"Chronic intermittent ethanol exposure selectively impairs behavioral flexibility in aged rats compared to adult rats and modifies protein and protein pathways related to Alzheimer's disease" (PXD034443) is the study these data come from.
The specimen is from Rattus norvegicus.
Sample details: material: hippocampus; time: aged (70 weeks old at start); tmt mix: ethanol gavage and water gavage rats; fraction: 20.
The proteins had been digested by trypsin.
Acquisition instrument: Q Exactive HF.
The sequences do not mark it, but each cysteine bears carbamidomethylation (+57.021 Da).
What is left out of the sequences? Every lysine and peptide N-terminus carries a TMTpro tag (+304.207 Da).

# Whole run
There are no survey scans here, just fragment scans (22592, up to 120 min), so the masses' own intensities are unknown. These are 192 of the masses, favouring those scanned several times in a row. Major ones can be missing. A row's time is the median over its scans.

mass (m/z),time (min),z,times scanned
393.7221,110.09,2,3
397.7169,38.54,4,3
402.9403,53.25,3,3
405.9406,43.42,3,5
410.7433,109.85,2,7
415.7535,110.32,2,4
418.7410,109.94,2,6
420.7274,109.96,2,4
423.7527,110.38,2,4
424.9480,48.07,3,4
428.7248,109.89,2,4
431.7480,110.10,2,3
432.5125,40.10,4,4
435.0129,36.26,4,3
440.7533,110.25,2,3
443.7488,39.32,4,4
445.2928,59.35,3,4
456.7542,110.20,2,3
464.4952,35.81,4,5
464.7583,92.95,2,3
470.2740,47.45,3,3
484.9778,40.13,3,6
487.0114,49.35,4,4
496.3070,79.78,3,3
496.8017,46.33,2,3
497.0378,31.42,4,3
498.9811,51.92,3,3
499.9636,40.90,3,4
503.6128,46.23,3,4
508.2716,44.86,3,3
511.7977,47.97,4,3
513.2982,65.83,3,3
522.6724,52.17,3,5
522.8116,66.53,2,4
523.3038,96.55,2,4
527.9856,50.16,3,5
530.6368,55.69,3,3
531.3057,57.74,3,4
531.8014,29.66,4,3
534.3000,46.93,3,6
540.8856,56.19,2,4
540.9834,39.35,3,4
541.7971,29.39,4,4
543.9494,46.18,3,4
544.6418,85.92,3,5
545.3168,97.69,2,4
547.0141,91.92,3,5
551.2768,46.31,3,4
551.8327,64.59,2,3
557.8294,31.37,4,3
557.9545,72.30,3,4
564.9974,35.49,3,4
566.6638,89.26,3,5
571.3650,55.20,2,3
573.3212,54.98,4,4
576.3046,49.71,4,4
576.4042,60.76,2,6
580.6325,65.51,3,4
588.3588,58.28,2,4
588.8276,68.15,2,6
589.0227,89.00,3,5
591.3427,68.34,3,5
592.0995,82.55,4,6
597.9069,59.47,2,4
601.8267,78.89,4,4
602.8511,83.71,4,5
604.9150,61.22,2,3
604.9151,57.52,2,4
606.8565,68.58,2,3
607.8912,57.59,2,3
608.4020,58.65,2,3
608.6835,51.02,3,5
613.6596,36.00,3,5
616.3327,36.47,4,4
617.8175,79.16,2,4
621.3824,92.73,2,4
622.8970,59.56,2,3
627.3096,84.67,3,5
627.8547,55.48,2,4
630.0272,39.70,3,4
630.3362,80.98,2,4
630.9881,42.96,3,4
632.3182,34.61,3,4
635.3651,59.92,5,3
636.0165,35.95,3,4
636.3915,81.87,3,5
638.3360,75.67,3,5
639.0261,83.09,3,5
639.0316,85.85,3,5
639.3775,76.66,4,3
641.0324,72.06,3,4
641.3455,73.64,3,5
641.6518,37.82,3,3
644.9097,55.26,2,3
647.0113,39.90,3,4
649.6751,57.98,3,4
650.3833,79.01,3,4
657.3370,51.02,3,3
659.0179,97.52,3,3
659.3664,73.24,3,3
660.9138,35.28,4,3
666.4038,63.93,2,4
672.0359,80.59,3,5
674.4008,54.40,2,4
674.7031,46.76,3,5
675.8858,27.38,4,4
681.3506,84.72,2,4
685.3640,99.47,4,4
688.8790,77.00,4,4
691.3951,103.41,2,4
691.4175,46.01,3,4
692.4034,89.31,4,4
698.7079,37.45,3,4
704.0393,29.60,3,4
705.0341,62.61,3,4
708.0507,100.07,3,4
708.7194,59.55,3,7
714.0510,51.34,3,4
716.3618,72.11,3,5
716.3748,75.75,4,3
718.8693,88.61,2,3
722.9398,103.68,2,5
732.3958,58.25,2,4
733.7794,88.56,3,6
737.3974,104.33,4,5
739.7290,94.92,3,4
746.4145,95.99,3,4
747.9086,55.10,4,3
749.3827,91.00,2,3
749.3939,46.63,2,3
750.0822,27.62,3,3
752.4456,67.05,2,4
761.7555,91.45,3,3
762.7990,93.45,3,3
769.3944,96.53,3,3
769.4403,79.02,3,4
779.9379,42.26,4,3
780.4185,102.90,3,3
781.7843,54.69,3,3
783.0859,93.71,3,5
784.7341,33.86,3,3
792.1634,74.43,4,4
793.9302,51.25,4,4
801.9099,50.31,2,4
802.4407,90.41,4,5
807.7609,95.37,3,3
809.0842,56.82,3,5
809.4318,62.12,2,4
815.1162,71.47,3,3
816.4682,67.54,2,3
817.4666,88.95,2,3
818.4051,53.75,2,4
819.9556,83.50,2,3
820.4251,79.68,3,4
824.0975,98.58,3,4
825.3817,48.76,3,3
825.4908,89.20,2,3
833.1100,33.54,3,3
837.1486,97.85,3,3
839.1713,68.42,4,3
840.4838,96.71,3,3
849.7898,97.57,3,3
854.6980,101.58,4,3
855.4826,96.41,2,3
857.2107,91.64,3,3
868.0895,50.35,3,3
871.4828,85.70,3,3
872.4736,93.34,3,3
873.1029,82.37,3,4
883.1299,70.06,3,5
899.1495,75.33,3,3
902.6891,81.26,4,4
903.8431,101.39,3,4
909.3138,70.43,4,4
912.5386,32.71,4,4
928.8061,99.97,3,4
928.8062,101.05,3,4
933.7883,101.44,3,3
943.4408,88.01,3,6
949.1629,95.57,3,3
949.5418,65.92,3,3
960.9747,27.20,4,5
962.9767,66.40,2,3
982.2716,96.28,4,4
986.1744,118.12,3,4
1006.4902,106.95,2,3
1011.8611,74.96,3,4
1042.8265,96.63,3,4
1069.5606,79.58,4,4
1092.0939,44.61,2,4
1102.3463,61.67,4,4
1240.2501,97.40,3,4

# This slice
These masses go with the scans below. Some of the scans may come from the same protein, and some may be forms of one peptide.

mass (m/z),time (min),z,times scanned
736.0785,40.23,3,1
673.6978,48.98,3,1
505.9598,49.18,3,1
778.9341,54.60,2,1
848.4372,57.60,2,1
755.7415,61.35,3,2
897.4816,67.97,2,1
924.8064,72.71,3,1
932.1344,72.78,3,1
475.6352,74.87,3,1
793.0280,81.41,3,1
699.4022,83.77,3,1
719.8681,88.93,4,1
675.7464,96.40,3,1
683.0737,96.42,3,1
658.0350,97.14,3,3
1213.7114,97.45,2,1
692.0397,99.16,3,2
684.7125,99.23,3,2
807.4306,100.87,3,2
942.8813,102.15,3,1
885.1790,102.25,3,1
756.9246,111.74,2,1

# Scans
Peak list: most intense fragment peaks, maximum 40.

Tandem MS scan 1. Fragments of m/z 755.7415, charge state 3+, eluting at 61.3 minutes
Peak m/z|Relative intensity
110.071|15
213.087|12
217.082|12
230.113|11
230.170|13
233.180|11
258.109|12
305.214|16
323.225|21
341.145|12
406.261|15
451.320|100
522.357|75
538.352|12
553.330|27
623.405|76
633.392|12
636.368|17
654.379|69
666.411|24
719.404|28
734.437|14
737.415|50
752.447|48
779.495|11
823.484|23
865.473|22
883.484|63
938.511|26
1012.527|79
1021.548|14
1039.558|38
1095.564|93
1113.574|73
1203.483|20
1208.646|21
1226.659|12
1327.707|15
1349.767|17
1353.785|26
Call: TFTTQETITN[Deamidated]AETAK
Confidence: 99%
From: Glucose-6-phosphate isomerase (Gpi, Q6P6V0)
Fragment annotation:
451.320	y1
1095.564	b7-H2O
1012.527	b6
623.405	y3
522.357	y2
1113.574	b7
654.379	b3
883.484	b5
737.415	b4-H2O
752.447	y4
1039.558	y7
553.330	b2
938.511	y6
823.484	y5
865.473	b5-H2O
1208.646	b8-H2O
636.368	b3-H2O
305.214	cleaved tag
406.261	b1
1327.707	b9
1021.548	y7-H2O
734.437	y4-H2O
258.109	int. QE
1226.659	b8
217.082	int. TN[Deamidated]
230.113	int. TQ

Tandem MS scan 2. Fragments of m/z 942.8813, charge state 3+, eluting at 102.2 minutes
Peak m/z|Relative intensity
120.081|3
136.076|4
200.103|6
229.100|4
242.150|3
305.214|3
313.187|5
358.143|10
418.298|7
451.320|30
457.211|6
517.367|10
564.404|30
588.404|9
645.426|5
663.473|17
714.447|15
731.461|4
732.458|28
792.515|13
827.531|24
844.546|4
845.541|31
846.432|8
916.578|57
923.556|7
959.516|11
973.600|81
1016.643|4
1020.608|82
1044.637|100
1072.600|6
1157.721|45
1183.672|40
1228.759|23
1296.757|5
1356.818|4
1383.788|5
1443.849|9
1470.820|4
Call: LVAGSLAGAIAQSSIYPMEVLK
Confidence: 99%
From: Mitochondrial adenyl nucleotide antiporter SLC25A25 (Slc25a25, Q8K3P6)
Fragment annotation:
1044.637	b9
1020.608	y6
973.600	b8
916.578	b7
1157.721	b10
1183.672	y7
845.541	b6
451.320	y1
564.404	y2
732.458	b5
827.531	b6-H2O
1228.759	b11
663.473	y3
714.447	b5-H2O
792.515	y4
517.367	b2
358.143	int. PME
588.404	b3
1443.849	b13
923.556	y5
418.298	b1
457.211	int. PMEV
200.103	int. AQ
645.426	b4
313.187	int. IAQ
1383.788	y9
1296.757	y8
1470.820	y10
136.076	Y immonium
1016.643	a9
229.100	int. PM
1356.818	b12
242.150	int. LAG
305.214	cleaved tag

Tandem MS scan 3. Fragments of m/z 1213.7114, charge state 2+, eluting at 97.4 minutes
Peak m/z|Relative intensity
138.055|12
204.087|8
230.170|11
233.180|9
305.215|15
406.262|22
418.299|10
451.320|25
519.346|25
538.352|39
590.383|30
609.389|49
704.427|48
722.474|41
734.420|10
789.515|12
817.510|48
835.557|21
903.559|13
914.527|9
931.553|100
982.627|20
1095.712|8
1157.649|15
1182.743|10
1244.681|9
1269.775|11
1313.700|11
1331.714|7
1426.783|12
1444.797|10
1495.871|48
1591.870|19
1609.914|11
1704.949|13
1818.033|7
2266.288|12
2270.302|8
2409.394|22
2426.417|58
Call: TLANLNPESSLFIIASK
Confidence: 99%
From: Glucose-6-phosphate isomerase (Gpi, Q6P6V0)
Fragment annotation:
931.553	b6
2426.417	precursor
609.389	y3
817.510	b5
1495.871	y11
704.427	b4
722.474	y4
538.352	y2
590.383	b3
451.320	y1
519.346	b2
406.262	b1
835.557	y5
982.627	y6
1591.870	b12
305.215	cleaved tag
1157.649	b8
1704.949	b13
903.559	a6
789.515	a5
1426.783	b11-H2O
1609.914	y12
1269.775	y9
1313.700	b10-H2O
1182.743	y8
1444.797	b11
914.527	b6-NH3
1244.681	b9
1095.712	y7
1818.033	b14
1331.714	b10

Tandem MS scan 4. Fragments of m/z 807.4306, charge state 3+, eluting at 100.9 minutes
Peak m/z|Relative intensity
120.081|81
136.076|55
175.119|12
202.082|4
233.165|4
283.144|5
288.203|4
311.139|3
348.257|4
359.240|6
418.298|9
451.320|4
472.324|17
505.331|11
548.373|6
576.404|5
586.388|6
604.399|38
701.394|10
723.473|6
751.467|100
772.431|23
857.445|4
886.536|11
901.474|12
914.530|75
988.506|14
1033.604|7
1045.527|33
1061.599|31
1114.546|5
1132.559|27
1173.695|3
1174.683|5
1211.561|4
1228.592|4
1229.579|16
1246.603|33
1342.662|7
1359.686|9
Call: LSVFYFLNSGSEANDLALR
Confidence: 99%
From: 5-phosphohydroxy-L-lysine phospho-lyase (Phykpl, A0A8J8XD81)
Fragment annotation:
751.467	b4
120.081	F immonium
914.530	b5
136.076	Y immonium
604.399	b3
1045.527	y10
1246.603	y12
1061.599	b6
1132.559	y11
772.431	y7
472.324	y4
1229.579	y12-NH3
988.506	y9
901.474	y8
175.119	y1
505.331	b2
886.536	a5
701.394	y6
418.298	b1
1359.686	y13
1033.604	a6
1342.662	y13-NH3
359.240	y3
723.473	a4
586.388	b3-H2O
1174.683	b7
1114.546	y11-H2O
283.144	int. FY-CO
576.404	a3
288.203	y2
202.082	int. NS
1228.592	y12-H2O
311.139	int. FY

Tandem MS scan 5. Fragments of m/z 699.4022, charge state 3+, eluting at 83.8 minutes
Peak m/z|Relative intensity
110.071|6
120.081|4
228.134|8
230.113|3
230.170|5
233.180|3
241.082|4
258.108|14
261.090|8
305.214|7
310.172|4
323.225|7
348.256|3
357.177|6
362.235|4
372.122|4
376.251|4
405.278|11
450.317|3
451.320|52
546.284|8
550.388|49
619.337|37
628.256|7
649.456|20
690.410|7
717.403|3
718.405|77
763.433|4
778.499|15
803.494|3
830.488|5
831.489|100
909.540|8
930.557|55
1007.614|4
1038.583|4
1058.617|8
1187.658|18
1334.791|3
Call: AQDVLVQEMEVVK
Confidence: 99%
From: Cell division cycle 5-like protein (Cdc5l, O08837)
Fragment annotation:
831.489	b5
718.405	b4
930.557	b6
451.320	y1
550.388	y2
619.337	b3
649.456	y3
1187.658	b8
778.499	y4
258.108	int. QE
228.134	int. VQ
1058.617	b7
261.090	int. EM
909.540	y5
690.410	a4
305.214	cleaved tag
357.177	int. VQE
1038.583	y6
376.251	b1
803.494	a5
230.113	int. QE-CO
348.256	a1

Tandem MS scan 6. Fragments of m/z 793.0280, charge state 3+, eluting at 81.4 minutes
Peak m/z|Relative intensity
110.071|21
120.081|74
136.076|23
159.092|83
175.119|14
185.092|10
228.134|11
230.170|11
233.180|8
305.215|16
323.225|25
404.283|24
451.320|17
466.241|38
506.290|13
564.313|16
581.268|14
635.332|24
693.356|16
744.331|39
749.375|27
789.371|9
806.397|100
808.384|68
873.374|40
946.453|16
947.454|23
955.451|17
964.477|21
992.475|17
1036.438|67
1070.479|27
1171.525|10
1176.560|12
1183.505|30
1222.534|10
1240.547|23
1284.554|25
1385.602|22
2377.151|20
Call: SNENGWTTFYEYDSFGR
Confidence: 99%
From: Teneurin transmembrane protein 4 (Tenm4, A0ABK0LJN5)
Fragment annotation:
806.397	b5
159.092	W immonium
120.081	F immonium
1036.438	y8
873.374	y7
744.331	y6
466.241	y4
1183.505	y9
749.375	b4
1284.554	y10
635.332	b3
136.076	Y immonium
1385.602	y11
964.477	a6
992.475	b6
305.215	cleaved tag
175.119	y1
581.268	y5
506.290	b2
1176.560	b8-H2O
789.371	b5-NH3

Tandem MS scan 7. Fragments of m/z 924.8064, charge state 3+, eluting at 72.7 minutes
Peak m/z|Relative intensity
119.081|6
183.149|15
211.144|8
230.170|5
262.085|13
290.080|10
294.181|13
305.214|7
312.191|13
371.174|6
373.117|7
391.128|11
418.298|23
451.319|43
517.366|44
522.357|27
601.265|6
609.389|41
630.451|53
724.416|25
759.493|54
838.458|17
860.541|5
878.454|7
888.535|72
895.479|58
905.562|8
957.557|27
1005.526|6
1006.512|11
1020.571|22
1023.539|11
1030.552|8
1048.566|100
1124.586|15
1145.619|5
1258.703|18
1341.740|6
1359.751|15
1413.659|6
Call: LVIEECPLTCETQGNDSAK
Confidence: 99%
From: Raftlin family member 2 (Rftn2, A0ABK0LKZ9)
Fragment annotation:
1048.566	b6
888.535	b5
895.479	y6
759.493	b4
630.451	b3
517.366	b2
451.319	y1
609.389	y3
522.357	y2
724.416	y4
418.298	b1
1020.571	a6
1258.703	b8
838.458	y5
183.149	int. PL-CO
1359.751	b9
1124.586	y8
312.191	int. PLT
294.181	int. PLT-H2O
262.085	int. TC
391.128	int. TCE
1023.539	y7
1006.512	y7-NH3
290.080	int. EC
211.144	int. PL
1030.552	b6-H2O
878.454	y6-NH3
373.117	int. TCE-H2O
305.214	cleaved tag
1341.740	b9-H2O
371.174	int. CPL
1413.659	y10
1005.526	y7-H2O
601.265	int. PLTCE
860.541	a5
1145.619	b7

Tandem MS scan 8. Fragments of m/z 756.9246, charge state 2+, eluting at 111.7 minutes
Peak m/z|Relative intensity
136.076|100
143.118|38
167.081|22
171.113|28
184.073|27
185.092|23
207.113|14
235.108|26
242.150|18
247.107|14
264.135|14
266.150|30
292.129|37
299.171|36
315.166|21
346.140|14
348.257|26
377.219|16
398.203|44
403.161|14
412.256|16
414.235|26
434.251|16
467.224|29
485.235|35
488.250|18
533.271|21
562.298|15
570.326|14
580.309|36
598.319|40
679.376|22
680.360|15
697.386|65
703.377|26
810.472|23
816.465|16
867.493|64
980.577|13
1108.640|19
Call: not identified

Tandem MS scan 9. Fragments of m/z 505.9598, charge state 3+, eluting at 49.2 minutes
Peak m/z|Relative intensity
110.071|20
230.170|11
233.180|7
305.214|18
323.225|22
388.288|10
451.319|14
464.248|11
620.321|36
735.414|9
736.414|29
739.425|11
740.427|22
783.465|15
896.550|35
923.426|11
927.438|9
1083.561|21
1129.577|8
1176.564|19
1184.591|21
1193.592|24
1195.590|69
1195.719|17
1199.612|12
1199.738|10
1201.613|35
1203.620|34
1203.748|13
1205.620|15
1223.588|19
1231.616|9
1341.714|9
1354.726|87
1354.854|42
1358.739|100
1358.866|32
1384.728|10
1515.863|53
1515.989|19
Call: none found

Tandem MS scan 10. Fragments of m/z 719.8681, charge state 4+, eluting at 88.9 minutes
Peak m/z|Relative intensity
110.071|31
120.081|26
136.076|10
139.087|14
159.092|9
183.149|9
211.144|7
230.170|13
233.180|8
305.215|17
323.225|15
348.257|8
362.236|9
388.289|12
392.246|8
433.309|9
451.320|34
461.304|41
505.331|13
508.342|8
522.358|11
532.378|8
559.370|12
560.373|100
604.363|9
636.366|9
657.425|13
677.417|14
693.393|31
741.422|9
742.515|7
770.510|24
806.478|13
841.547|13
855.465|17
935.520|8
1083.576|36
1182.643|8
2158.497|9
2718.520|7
Call: SIMGLEGEDEGAISMLSDNTAK
Confidence: 90%
From: Sec1 family domain-containing protein 1 (Scfd1, Q62991)
Fragment annotation:
451.320	y1
693.393	b4
305.215	cleaved tag
806.478	b5
505.331	b2
522.358	y2
433.309	y1-H2O
636.366	b3
392.246	b1
935.520	b6

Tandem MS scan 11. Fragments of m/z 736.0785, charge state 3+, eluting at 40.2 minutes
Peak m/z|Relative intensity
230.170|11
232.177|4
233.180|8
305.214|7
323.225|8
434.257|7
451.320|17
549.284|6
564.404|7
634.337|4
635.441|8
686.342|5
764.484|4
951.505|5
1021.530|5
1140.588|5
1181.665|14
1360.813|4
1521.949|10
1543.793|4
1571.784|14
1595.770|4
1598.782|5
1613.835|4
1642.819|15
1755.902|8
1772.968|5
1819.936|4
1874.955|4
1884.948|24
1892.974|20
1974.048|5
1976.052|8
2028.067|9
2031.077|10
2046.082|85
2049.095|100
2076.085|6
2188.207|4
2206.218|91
Call: EAEKDCTEALK
Confidence: 99%
From: Mitochondrial import receptor subunit TOM34 (Tomm34, Q3KRD5)
Fragment annotation:
2206.218	precursor
451.320	y1
1642.819	b9
1181.665	b5
1571.784	b8
635.441	y3
1755.902	b10
564.404	y2
434.257	b1
305.214	cleaved tag
1772.968	y10
1140.588	y7
634.337	b3
1543.793	a8
764.484	y4

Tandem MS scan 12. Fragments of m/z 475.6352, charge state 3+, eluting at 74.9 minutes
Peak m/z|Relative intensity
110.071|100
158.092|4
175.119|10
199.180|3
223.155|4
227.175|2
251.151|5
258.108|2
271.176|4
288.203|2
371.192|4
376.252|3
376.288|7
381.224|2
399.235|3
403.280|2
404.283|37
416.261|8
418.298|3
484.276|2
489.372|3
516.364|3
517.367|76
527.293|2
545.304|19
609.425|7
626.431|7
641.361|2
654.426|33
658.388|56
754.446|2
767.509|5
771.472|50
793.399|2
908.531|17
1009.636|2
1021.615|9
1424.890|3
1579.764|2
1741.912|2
Call: VLHLLEQIR
Confidence: 99%
From: Adenomatous polyposis coli protein (Apc, P70478)
Fragment annotation:
110.071	H immonium
517.367	b2
658.388	y5
771.472	y6
404.283	b1
654.426	b3
545.304	y4
908.531	y7
175.119	y1
1021.615	y8
416.261	y3
376.288	a1
626.431	a3
767.509	b4
251.151	int. LH
223.155	int. LH-CO
371.192	int. LEQ
158.092	y1-NH3
271.176	y2-NH3
489.372	a2
1424.890	precursor
199.180	int. LL-CO
399.235	y3-NH3
1009.636	b6
258.108	int. EQ
484.276	int. LLEQ
527.293	y4-H2O
641.361	y5-NH3
227.175	int. LL
288.203	y2
754.446	y6-NH3

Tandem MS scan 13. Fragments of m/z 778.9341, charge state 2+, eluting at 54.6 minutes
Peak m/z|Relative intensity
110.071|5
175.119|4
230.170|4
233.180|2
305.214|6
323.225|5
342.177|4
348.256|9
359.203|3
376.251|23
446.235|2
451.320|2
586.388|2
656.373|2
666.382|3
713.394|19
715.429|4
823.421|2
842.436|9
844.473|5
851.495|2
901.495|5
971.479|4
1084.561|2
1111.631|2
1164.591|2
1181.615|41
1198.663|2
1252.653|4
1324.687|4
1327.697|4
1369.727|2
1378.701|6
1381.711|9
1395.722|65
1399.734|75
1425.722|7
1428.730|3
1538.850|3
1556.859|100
Call: APLEEGPLSPSR
Confidence: 99%
From: Raftlin family member 2 (Rftn2, A0ABK0LKZ9)
Fragment annotation:
1556.859	precursor
1181.615	y11
376.251	b1
713.394	y7
842.436	y8
348.256	a1
305.214	cleaved tag
901.495	b6
844.473	b5
175.119	y1
715.429	b4
342.177	y3-NH3
971.479	y9
359.203	y3
586.388	b3
656.373	y6
1084.561	y10
1111.631	b8
446.235	y4
1198.663	b9
1164.591	y11-NH3

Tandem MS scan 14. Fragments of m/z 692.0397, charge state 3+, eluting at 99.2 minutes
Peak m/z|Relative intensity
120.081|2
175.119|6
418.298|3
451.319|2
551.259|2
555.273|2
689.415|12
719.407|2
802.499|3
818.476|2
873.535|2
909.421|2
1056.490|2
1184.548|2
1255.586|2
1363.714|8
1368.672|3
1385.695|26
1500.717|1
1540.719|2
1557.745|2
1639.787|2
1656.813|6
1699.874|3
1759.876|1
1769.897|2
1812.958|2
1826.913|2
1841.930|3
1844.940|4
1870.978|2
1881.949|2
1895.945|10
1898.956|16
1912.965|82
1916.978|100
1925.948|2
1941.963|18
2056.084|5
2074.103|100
Call: not identified

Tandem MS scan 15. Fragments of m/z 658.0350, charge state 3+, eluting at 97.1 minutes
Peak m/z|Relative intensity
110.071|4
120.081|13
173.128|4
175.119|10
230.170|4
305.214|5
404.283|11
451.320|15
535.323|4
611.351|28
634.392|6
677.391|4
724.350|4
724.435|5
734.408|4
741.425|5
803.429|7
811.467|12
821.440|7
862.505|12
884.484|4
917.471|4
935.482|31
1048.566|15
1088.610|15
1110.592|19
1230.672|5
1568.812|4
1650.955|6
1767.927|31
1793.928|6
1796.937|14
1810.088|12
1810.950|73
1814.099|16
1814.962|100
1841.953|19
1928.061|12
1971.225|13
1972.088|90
Call: VMVLDFVTPTPLGTR with a sodium ion in place of a proton (+21.982 Da) (unlocalised)
Confidence: 40%
From: Thioredoxin reductase 1, cytoplasmic (Txnrd1, O89049), if the peptide is right
Fragment annotation:
1972.088	precursor
1088.610	y10
120.081	F immonium
404.283	b1
175.119	y1
634.392	b3
741.425	y7
305.214	cleaved tag
535.323	b2
1568.812	y14
884.484	b5

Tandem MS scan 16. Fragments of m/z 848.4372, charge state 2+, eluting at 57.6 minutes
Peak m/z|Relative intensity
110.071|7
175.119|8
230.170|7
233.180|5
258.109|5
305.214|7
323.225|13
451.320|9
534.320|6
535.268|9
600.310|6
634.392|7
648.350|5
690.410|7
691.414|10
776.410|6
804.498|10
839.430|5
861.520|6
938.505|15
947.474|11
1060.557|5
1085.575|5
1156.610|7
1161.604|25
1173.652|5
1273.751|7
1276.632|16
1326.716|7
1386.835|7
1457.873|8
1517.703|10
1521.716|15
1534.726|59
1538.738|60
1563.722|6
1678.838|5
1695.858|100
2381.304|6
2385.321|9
Call: DDLQNGLLSTCR
Confidence: 99%
From: Pleckstrin homology domain containing A5 (Plekha5, E9PTG5)
Fragment annotation:
1695.858	precursor
1161.604	y10
1276.632	y11
947.474	b6
535.268	b2
175.119	y1
1156.610	b8-NH3
305.214	cleaved tag
776.410	b4
1060.557	b7
1173.652	b8
648.350	b3
839.430	precursor-H2O++

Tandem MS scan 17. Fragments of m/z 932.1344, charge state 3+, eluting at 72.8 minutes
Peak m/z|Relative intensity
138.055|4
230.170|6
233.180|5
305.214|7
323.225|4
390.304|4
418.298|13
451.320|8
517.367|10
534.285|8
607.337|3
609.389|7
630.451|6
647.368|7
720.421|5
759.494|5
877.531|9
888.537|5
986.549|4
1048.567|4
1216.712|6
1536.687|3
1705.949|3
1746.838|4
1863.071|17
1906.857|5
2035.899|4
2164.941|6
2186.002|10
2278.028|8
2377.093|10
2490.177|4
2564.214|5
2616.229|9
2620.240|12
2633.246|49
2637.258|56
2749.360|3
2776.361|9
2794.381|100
Relative to scan 7, this peptide measures about 21.98 Da heavier. Shared peaks include scan 7's b1, b2, b3, b4, b5, b6, y1 and y3.
Call: LVIEECPLTCETQGNDSAK with a sodium ion in place of a proton (+21.982 Da) (unlocalised)
Confidence: 90%
From: Raftlin family member 2 (Rftn2, A0ABK0LKZ9)
Fragment annotation:
2794.381	precursor
418.298	b1
2186.002	b16
517.367	b2
2377.093	y18
451.320	y1
2278.028	y17
609.389	y3
305.214	cleaved tag
630.451	b3
2164.941	y16
759.494	b4
1906.857	y14
888.537	b5
2035.899	y15
1048.567	b6
390.304	a1
1746.838	y13
1536.687	y11

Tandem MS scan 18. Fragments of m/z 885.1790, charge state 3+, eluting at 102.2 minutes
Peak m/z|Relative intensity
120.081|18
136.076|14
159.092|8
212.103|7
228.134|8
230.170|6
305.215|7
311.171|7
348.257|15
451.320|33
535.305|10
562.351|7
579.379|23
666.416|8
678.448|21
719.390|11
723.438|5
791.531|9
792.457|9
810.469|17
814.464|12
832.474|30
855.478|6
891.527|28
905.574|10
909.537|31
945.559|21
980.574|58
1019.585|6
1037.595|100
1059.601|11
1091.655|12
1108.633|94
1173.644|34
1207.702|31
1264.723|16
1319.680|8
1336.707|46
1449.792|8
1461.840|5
Call: TEPSILNNYLIWNLVQK
Confidence: 99%
From: endothelin-converting enzyme 1 (Ece2, A0A8I6ATJ1)
Fragment annotation:
1336.707	b9
1173.644	b8
451.320	y1
832.474	b5
579.379	y2
945.559	b6
678.448	y3
136.076	Y immonium
814.464	b5-H2O
1091.655	y6
1059.601	b7
719.390	b4
905.574	y5
535.305	b2
791.531	y4
1449.792	b10
228.134	int. LN
1319.680	b9-NH3
159.092	W immonium
305.215	cleaved tag
562.351	y2-NH3

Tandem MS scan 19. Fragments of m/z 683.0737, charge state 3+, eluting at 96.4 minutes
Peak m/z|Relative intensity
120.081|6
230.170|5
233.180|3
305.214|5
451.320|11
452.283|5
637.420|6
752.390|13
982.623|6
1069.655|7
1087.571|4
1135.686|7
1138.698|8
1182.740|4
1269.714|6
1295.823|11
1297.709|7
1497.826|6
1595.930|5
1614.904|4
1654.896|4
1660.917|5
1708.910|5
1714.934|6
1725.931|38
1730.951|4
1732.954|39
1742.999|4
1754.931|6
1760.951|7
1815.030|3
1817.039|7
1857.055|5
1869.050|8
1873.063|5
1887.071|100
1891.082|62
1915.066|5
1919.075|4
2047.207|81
Call: no peptide assigned

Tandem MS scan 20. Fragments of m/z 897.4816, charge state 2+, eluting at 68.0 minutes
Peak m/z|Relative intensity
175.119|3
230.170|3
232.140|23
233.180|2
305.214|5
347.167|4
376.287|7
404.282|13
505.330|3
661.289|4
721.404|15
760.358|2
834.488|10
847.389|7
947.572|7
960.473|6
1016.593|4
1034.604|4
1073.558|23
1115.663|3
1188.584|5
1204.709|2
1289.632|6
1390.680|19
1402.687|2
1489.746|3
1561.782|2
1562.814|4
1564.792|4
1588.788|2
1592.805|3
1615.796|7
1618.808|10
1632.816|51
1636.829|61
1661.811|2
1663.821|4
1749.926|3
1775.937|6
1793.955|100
Call: VTTDIISVANEDGR
Confidence: 99%
From: Teneurin transmembrane protein 4 (Tenm4, A0ABK0LJN5)
Fragment annotation:
1793.955	precursor
1073.558	y10
232.140	y2
1390.680	y13
721.404	b4
404.282	b1
834.488	b5
847.389	y8
376.287	a1
947.572	b6
1289.632	y12
960.473	y9
305.214	cleaved tag
1188.584	y11
1016.593	b7-H2O
347.167	y3
1034.604	b7
661.289	y6
1562.814	b12
1115.663	b8-H2O
505.330	b2
175.119	y1
760.358	y7
1204.709	b9

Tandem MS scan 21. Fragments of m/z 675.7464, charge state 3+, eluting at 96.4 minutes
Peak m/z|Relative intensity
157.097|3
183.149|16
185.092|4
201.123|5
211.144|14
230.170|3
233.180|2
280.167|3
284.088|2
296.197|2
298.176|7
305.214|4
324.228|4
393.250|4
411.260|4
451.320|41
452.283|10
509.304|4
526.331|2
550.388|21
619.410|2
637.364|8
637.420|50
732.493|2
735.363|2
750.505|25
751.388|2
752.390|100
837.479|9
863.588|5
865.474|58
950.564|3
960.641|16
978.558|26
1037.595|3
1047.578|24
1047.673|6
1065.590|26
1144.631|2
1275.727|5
Call: FGQDIISPLLSVK
Confidence: 99%
From: Sec1 family domain-containing protein 1 (Scfd1, Q62991)
Fragment annotation:
752.390	b4
865.474	b5
637.420	y3
451.320	y1
1065.590	b7
978.558	b6
750.505	y4
1047.578	b7-H2O
550.388	y2
183.149	int. PL-CO
960.641	y6
211.144	int. PL
452.283	b1
837.479	a5
637.364	b3
298.176	int. ISP
1047.673	y7
201.123	int. IS
863.588	y5
1275.727	b9
185.092	int. SP
411.260	int. IISP
509.304	b2
324.228	int. PLL
305.214	cleaved tag
280.167	int. ISP-H2O
950.564	a6
157.097	int. SP-CO
1037.595	a7
619.410	y3-H2O
735.363	b4-NH3
732.493	y4-H2O
1144.631	b8-H2O

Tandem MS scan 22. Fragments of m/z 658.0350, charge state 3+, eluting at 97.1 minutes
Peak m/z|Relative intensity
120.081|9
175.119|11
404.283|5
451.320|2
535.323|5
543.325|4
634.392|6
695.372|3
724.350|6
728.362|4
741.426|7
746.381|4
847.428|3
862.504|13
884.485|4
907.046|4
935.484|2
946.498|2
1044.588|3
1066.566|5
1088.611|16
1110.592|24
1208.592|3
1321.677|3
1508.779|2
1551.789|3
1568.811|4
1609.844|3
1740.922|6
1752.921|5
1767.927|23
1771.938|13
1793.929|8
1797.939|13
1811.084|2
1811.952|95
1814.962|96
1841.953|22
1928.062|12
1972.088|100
Call: VMVLDFVTPTPLGTR, carrying a sodium ion in place of a proton (+21.982 Da) at an undetermined site
Confidence: 40%
From: Thioredoxin reductase 1, cytoplasmic (Txnrd1, O89049), if the peptide is right
Fragment annotation:
1972.088	precursor
1088.611	y10
175.119	y1
120.081	F immonium
741.426	y7
634.392	b3
535.323	b2
404.283	b1
1568.811	y14
884.485	b5
543.325	y5
1321.677	y12-NH3
1551.789	y14-NH3
1208.592	y11-NH3

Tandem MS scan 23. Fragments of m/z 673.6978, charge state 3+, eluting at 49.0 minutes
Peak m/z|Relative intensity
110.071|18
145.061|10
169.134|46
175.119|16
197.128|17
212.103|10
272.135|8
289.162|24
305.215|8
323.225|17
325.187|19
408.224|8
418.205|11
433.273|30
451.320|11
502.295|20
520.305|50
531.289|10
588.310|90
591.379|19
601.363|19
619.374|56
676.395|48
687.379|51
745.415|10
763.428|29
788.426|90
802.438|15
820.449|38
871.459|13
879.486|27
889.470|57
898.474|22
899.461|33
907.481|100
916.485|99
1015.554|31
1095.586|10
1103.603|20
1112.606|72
Call: QSVGSGSPVQTVGLENR
Confidence: 99%
From: Adenomatous polyposis coli protein (Apc, P70478)
Fragment annotation:
907.481	b7
916.485	y8
588.310	y5
788.426	y7
1112.606	y10
889.470	b7-H2O
619.374	b3
687.379	y6
520.305	b2
676.395	b4
169.134	int. PV-CO
820.449	b6
899.461	y8-NH3
1015.554	y9
433.273	b1
763.428	b5
879.486	a7
289.162	y2
898.474	y8-H2O
1103.603	b9
502.295	b2-H2O
325.187	int. PVQ
591.379	a3
601.363	b3-H2O
197.128	int. PV
175.119	y1
802.438	b6-H2O
418.205	y3
745.415	b5-H2O
1095.586	y10-NH3
531.289	y4
145.061	int. GS
305.215	cleaved tag
272.135	y2-NH3

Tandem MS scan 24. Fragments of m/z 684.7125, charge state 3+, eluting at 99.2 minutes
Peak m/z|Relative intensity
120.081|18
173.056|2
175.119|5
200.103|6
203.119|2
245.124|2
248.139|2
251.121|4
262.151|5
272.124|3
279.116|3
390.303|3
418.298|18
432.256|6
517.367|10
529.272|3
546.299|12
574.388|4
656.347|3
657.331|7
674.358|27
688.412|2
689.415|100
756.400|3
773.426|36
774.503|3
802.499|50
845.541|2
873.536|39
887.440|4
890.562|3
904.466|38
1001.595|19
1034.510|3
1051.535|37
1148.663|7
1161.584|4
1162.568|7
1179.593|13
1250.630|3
Call: IVGDLAQFMVQNGLSR
Confidence: 99%
From: Pyruvate carboxylase, mitochondrial (Pc, P52873)
Fragment annotation:
689.415	b4
802.499	b5
873.536	b6
904.466	y8
1051.535	y9
773.426	y7
674.358	y6
1001.595	b7
120.081	F immonium
418.298	b1
1179.593	y10
546.299	y5
517.367	b2
1162.568	y10-NH3
1148.663	b8
657.331	y6-NH3
200.103	int. AQ
432.256	y4
175.119	y1
262.151	y2
574.388	b3
1161.584	y10-H2O
887.440	y8-NH3
251.121	int. FM-CO
774.503	a5
272.124	int. VGD
390.303	a1
1034.510	y9-NH3
529.272	y5-NH3
1250.630	y11
656.347	y6-H2O
279.116	int. FM
756.400	y7-NH3
245.124	y2-NH3
845.541	a6
173.056	int. GD

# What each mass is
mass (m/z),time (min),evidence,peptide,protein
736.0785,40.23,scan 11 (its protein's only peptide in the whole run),EAEKDCTEALK,Tomm34 (rests on one peptide)
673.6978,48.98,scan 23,QSVGSGSPVQTVGLENR,Apc
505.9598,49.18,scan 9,no label,-
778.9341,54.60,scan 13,APLEEGPLSPSR,Rftn2
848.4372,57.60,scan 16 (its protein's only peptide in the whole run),DDLQNGLLSTCR,Plekha5 (rests on one peptide)
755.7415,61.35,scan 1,TFTTQETITN[Deamidated]AETAK,Gpi
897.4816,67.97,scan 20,VTTDIISVANEDGR,Tenm4
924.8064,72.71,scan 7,LVIEECPLTCETQGNDSAK,Rftn2
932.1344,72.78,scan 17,"LVIEECPLTCETQGNDSAK and a sodium ion in place of a proton (+21.982 Da), position not fixed by the fragments",Rftn2
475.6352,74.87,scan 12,VLHLLEQIR,Apc
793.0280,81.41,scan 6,SNENGWTTFYEYDSFGR,Tenm4
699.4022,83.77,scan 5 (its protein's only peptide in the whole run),AQDVLVQEMEVVK,Cdc5l (rests on one peptide)
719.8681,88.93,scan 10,SIMGLEGEDEGAISMLSDNTAK,Scfd1
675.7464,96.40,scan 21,FGQDIISPLLSVK,Scfd1
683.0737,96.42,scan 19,no label,-
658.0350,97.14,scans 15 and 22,"VMVLDFVTPTPLGTR, carrying a sodium ion in place of a proton (+21.982 Da) at an undetermined site (only a guess)","Txnrd1, if the peptide is right"
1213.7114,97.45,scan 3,TLANLNPESSLFIIASK,Gpi
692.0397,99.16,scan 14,no label,-
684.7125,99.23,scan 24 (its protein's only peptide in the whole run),IVGDLAQFMVQNGLSR,Pc (rests on one peptide)
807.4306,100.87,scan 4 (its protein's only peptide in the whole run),LSVFYFLNSGSEANDLALR,Phykpl (rests on one peptide)
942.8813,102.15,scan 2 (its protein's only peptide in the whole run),LVAGSLAGAIAQSSIYPMEVLK,Slc25a25 (rests on one peptide)
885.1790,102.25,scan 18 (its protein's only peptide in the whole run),TEPSILNNYLIWNLVQK,Ece2 (rests on one peptide)
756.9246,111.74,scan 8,no label,-

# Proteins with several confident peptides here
- Scans 1 and 3: 2 peptides of Glucose-6-phosphate isomerase (Gpi, Q6P6V0). These scans cover residues 195-226 of its 558 residues.
- Scans 6 and 20: 2 peptides of Teneurin transmembrane protein 4 (Tenm4, A0ABK0LJN5). These scans cover residues 1781-1797 and 2674-2687 of its 2864 residues.
- Scans 7, 13 and 17: 2 peptides of Raftlin family member 2 (Rftn2, A0ABK0LKZ9). These scans cover residues 122-140 and 440-451 of its 506 residues.
- Scans 10 and 21: 2 peptides of Sec1 family domain-containing protein 1 (Scfd1, Q62991). These scans cover residues 46-58 and 355-376 of its 637 residues.
- Scans 12 and 23: 2 peptides of Adenomatous polyposis coli protein (Apc, P70478). These scans cover residues 404-412 and 2704-2720 of its 2842 residues.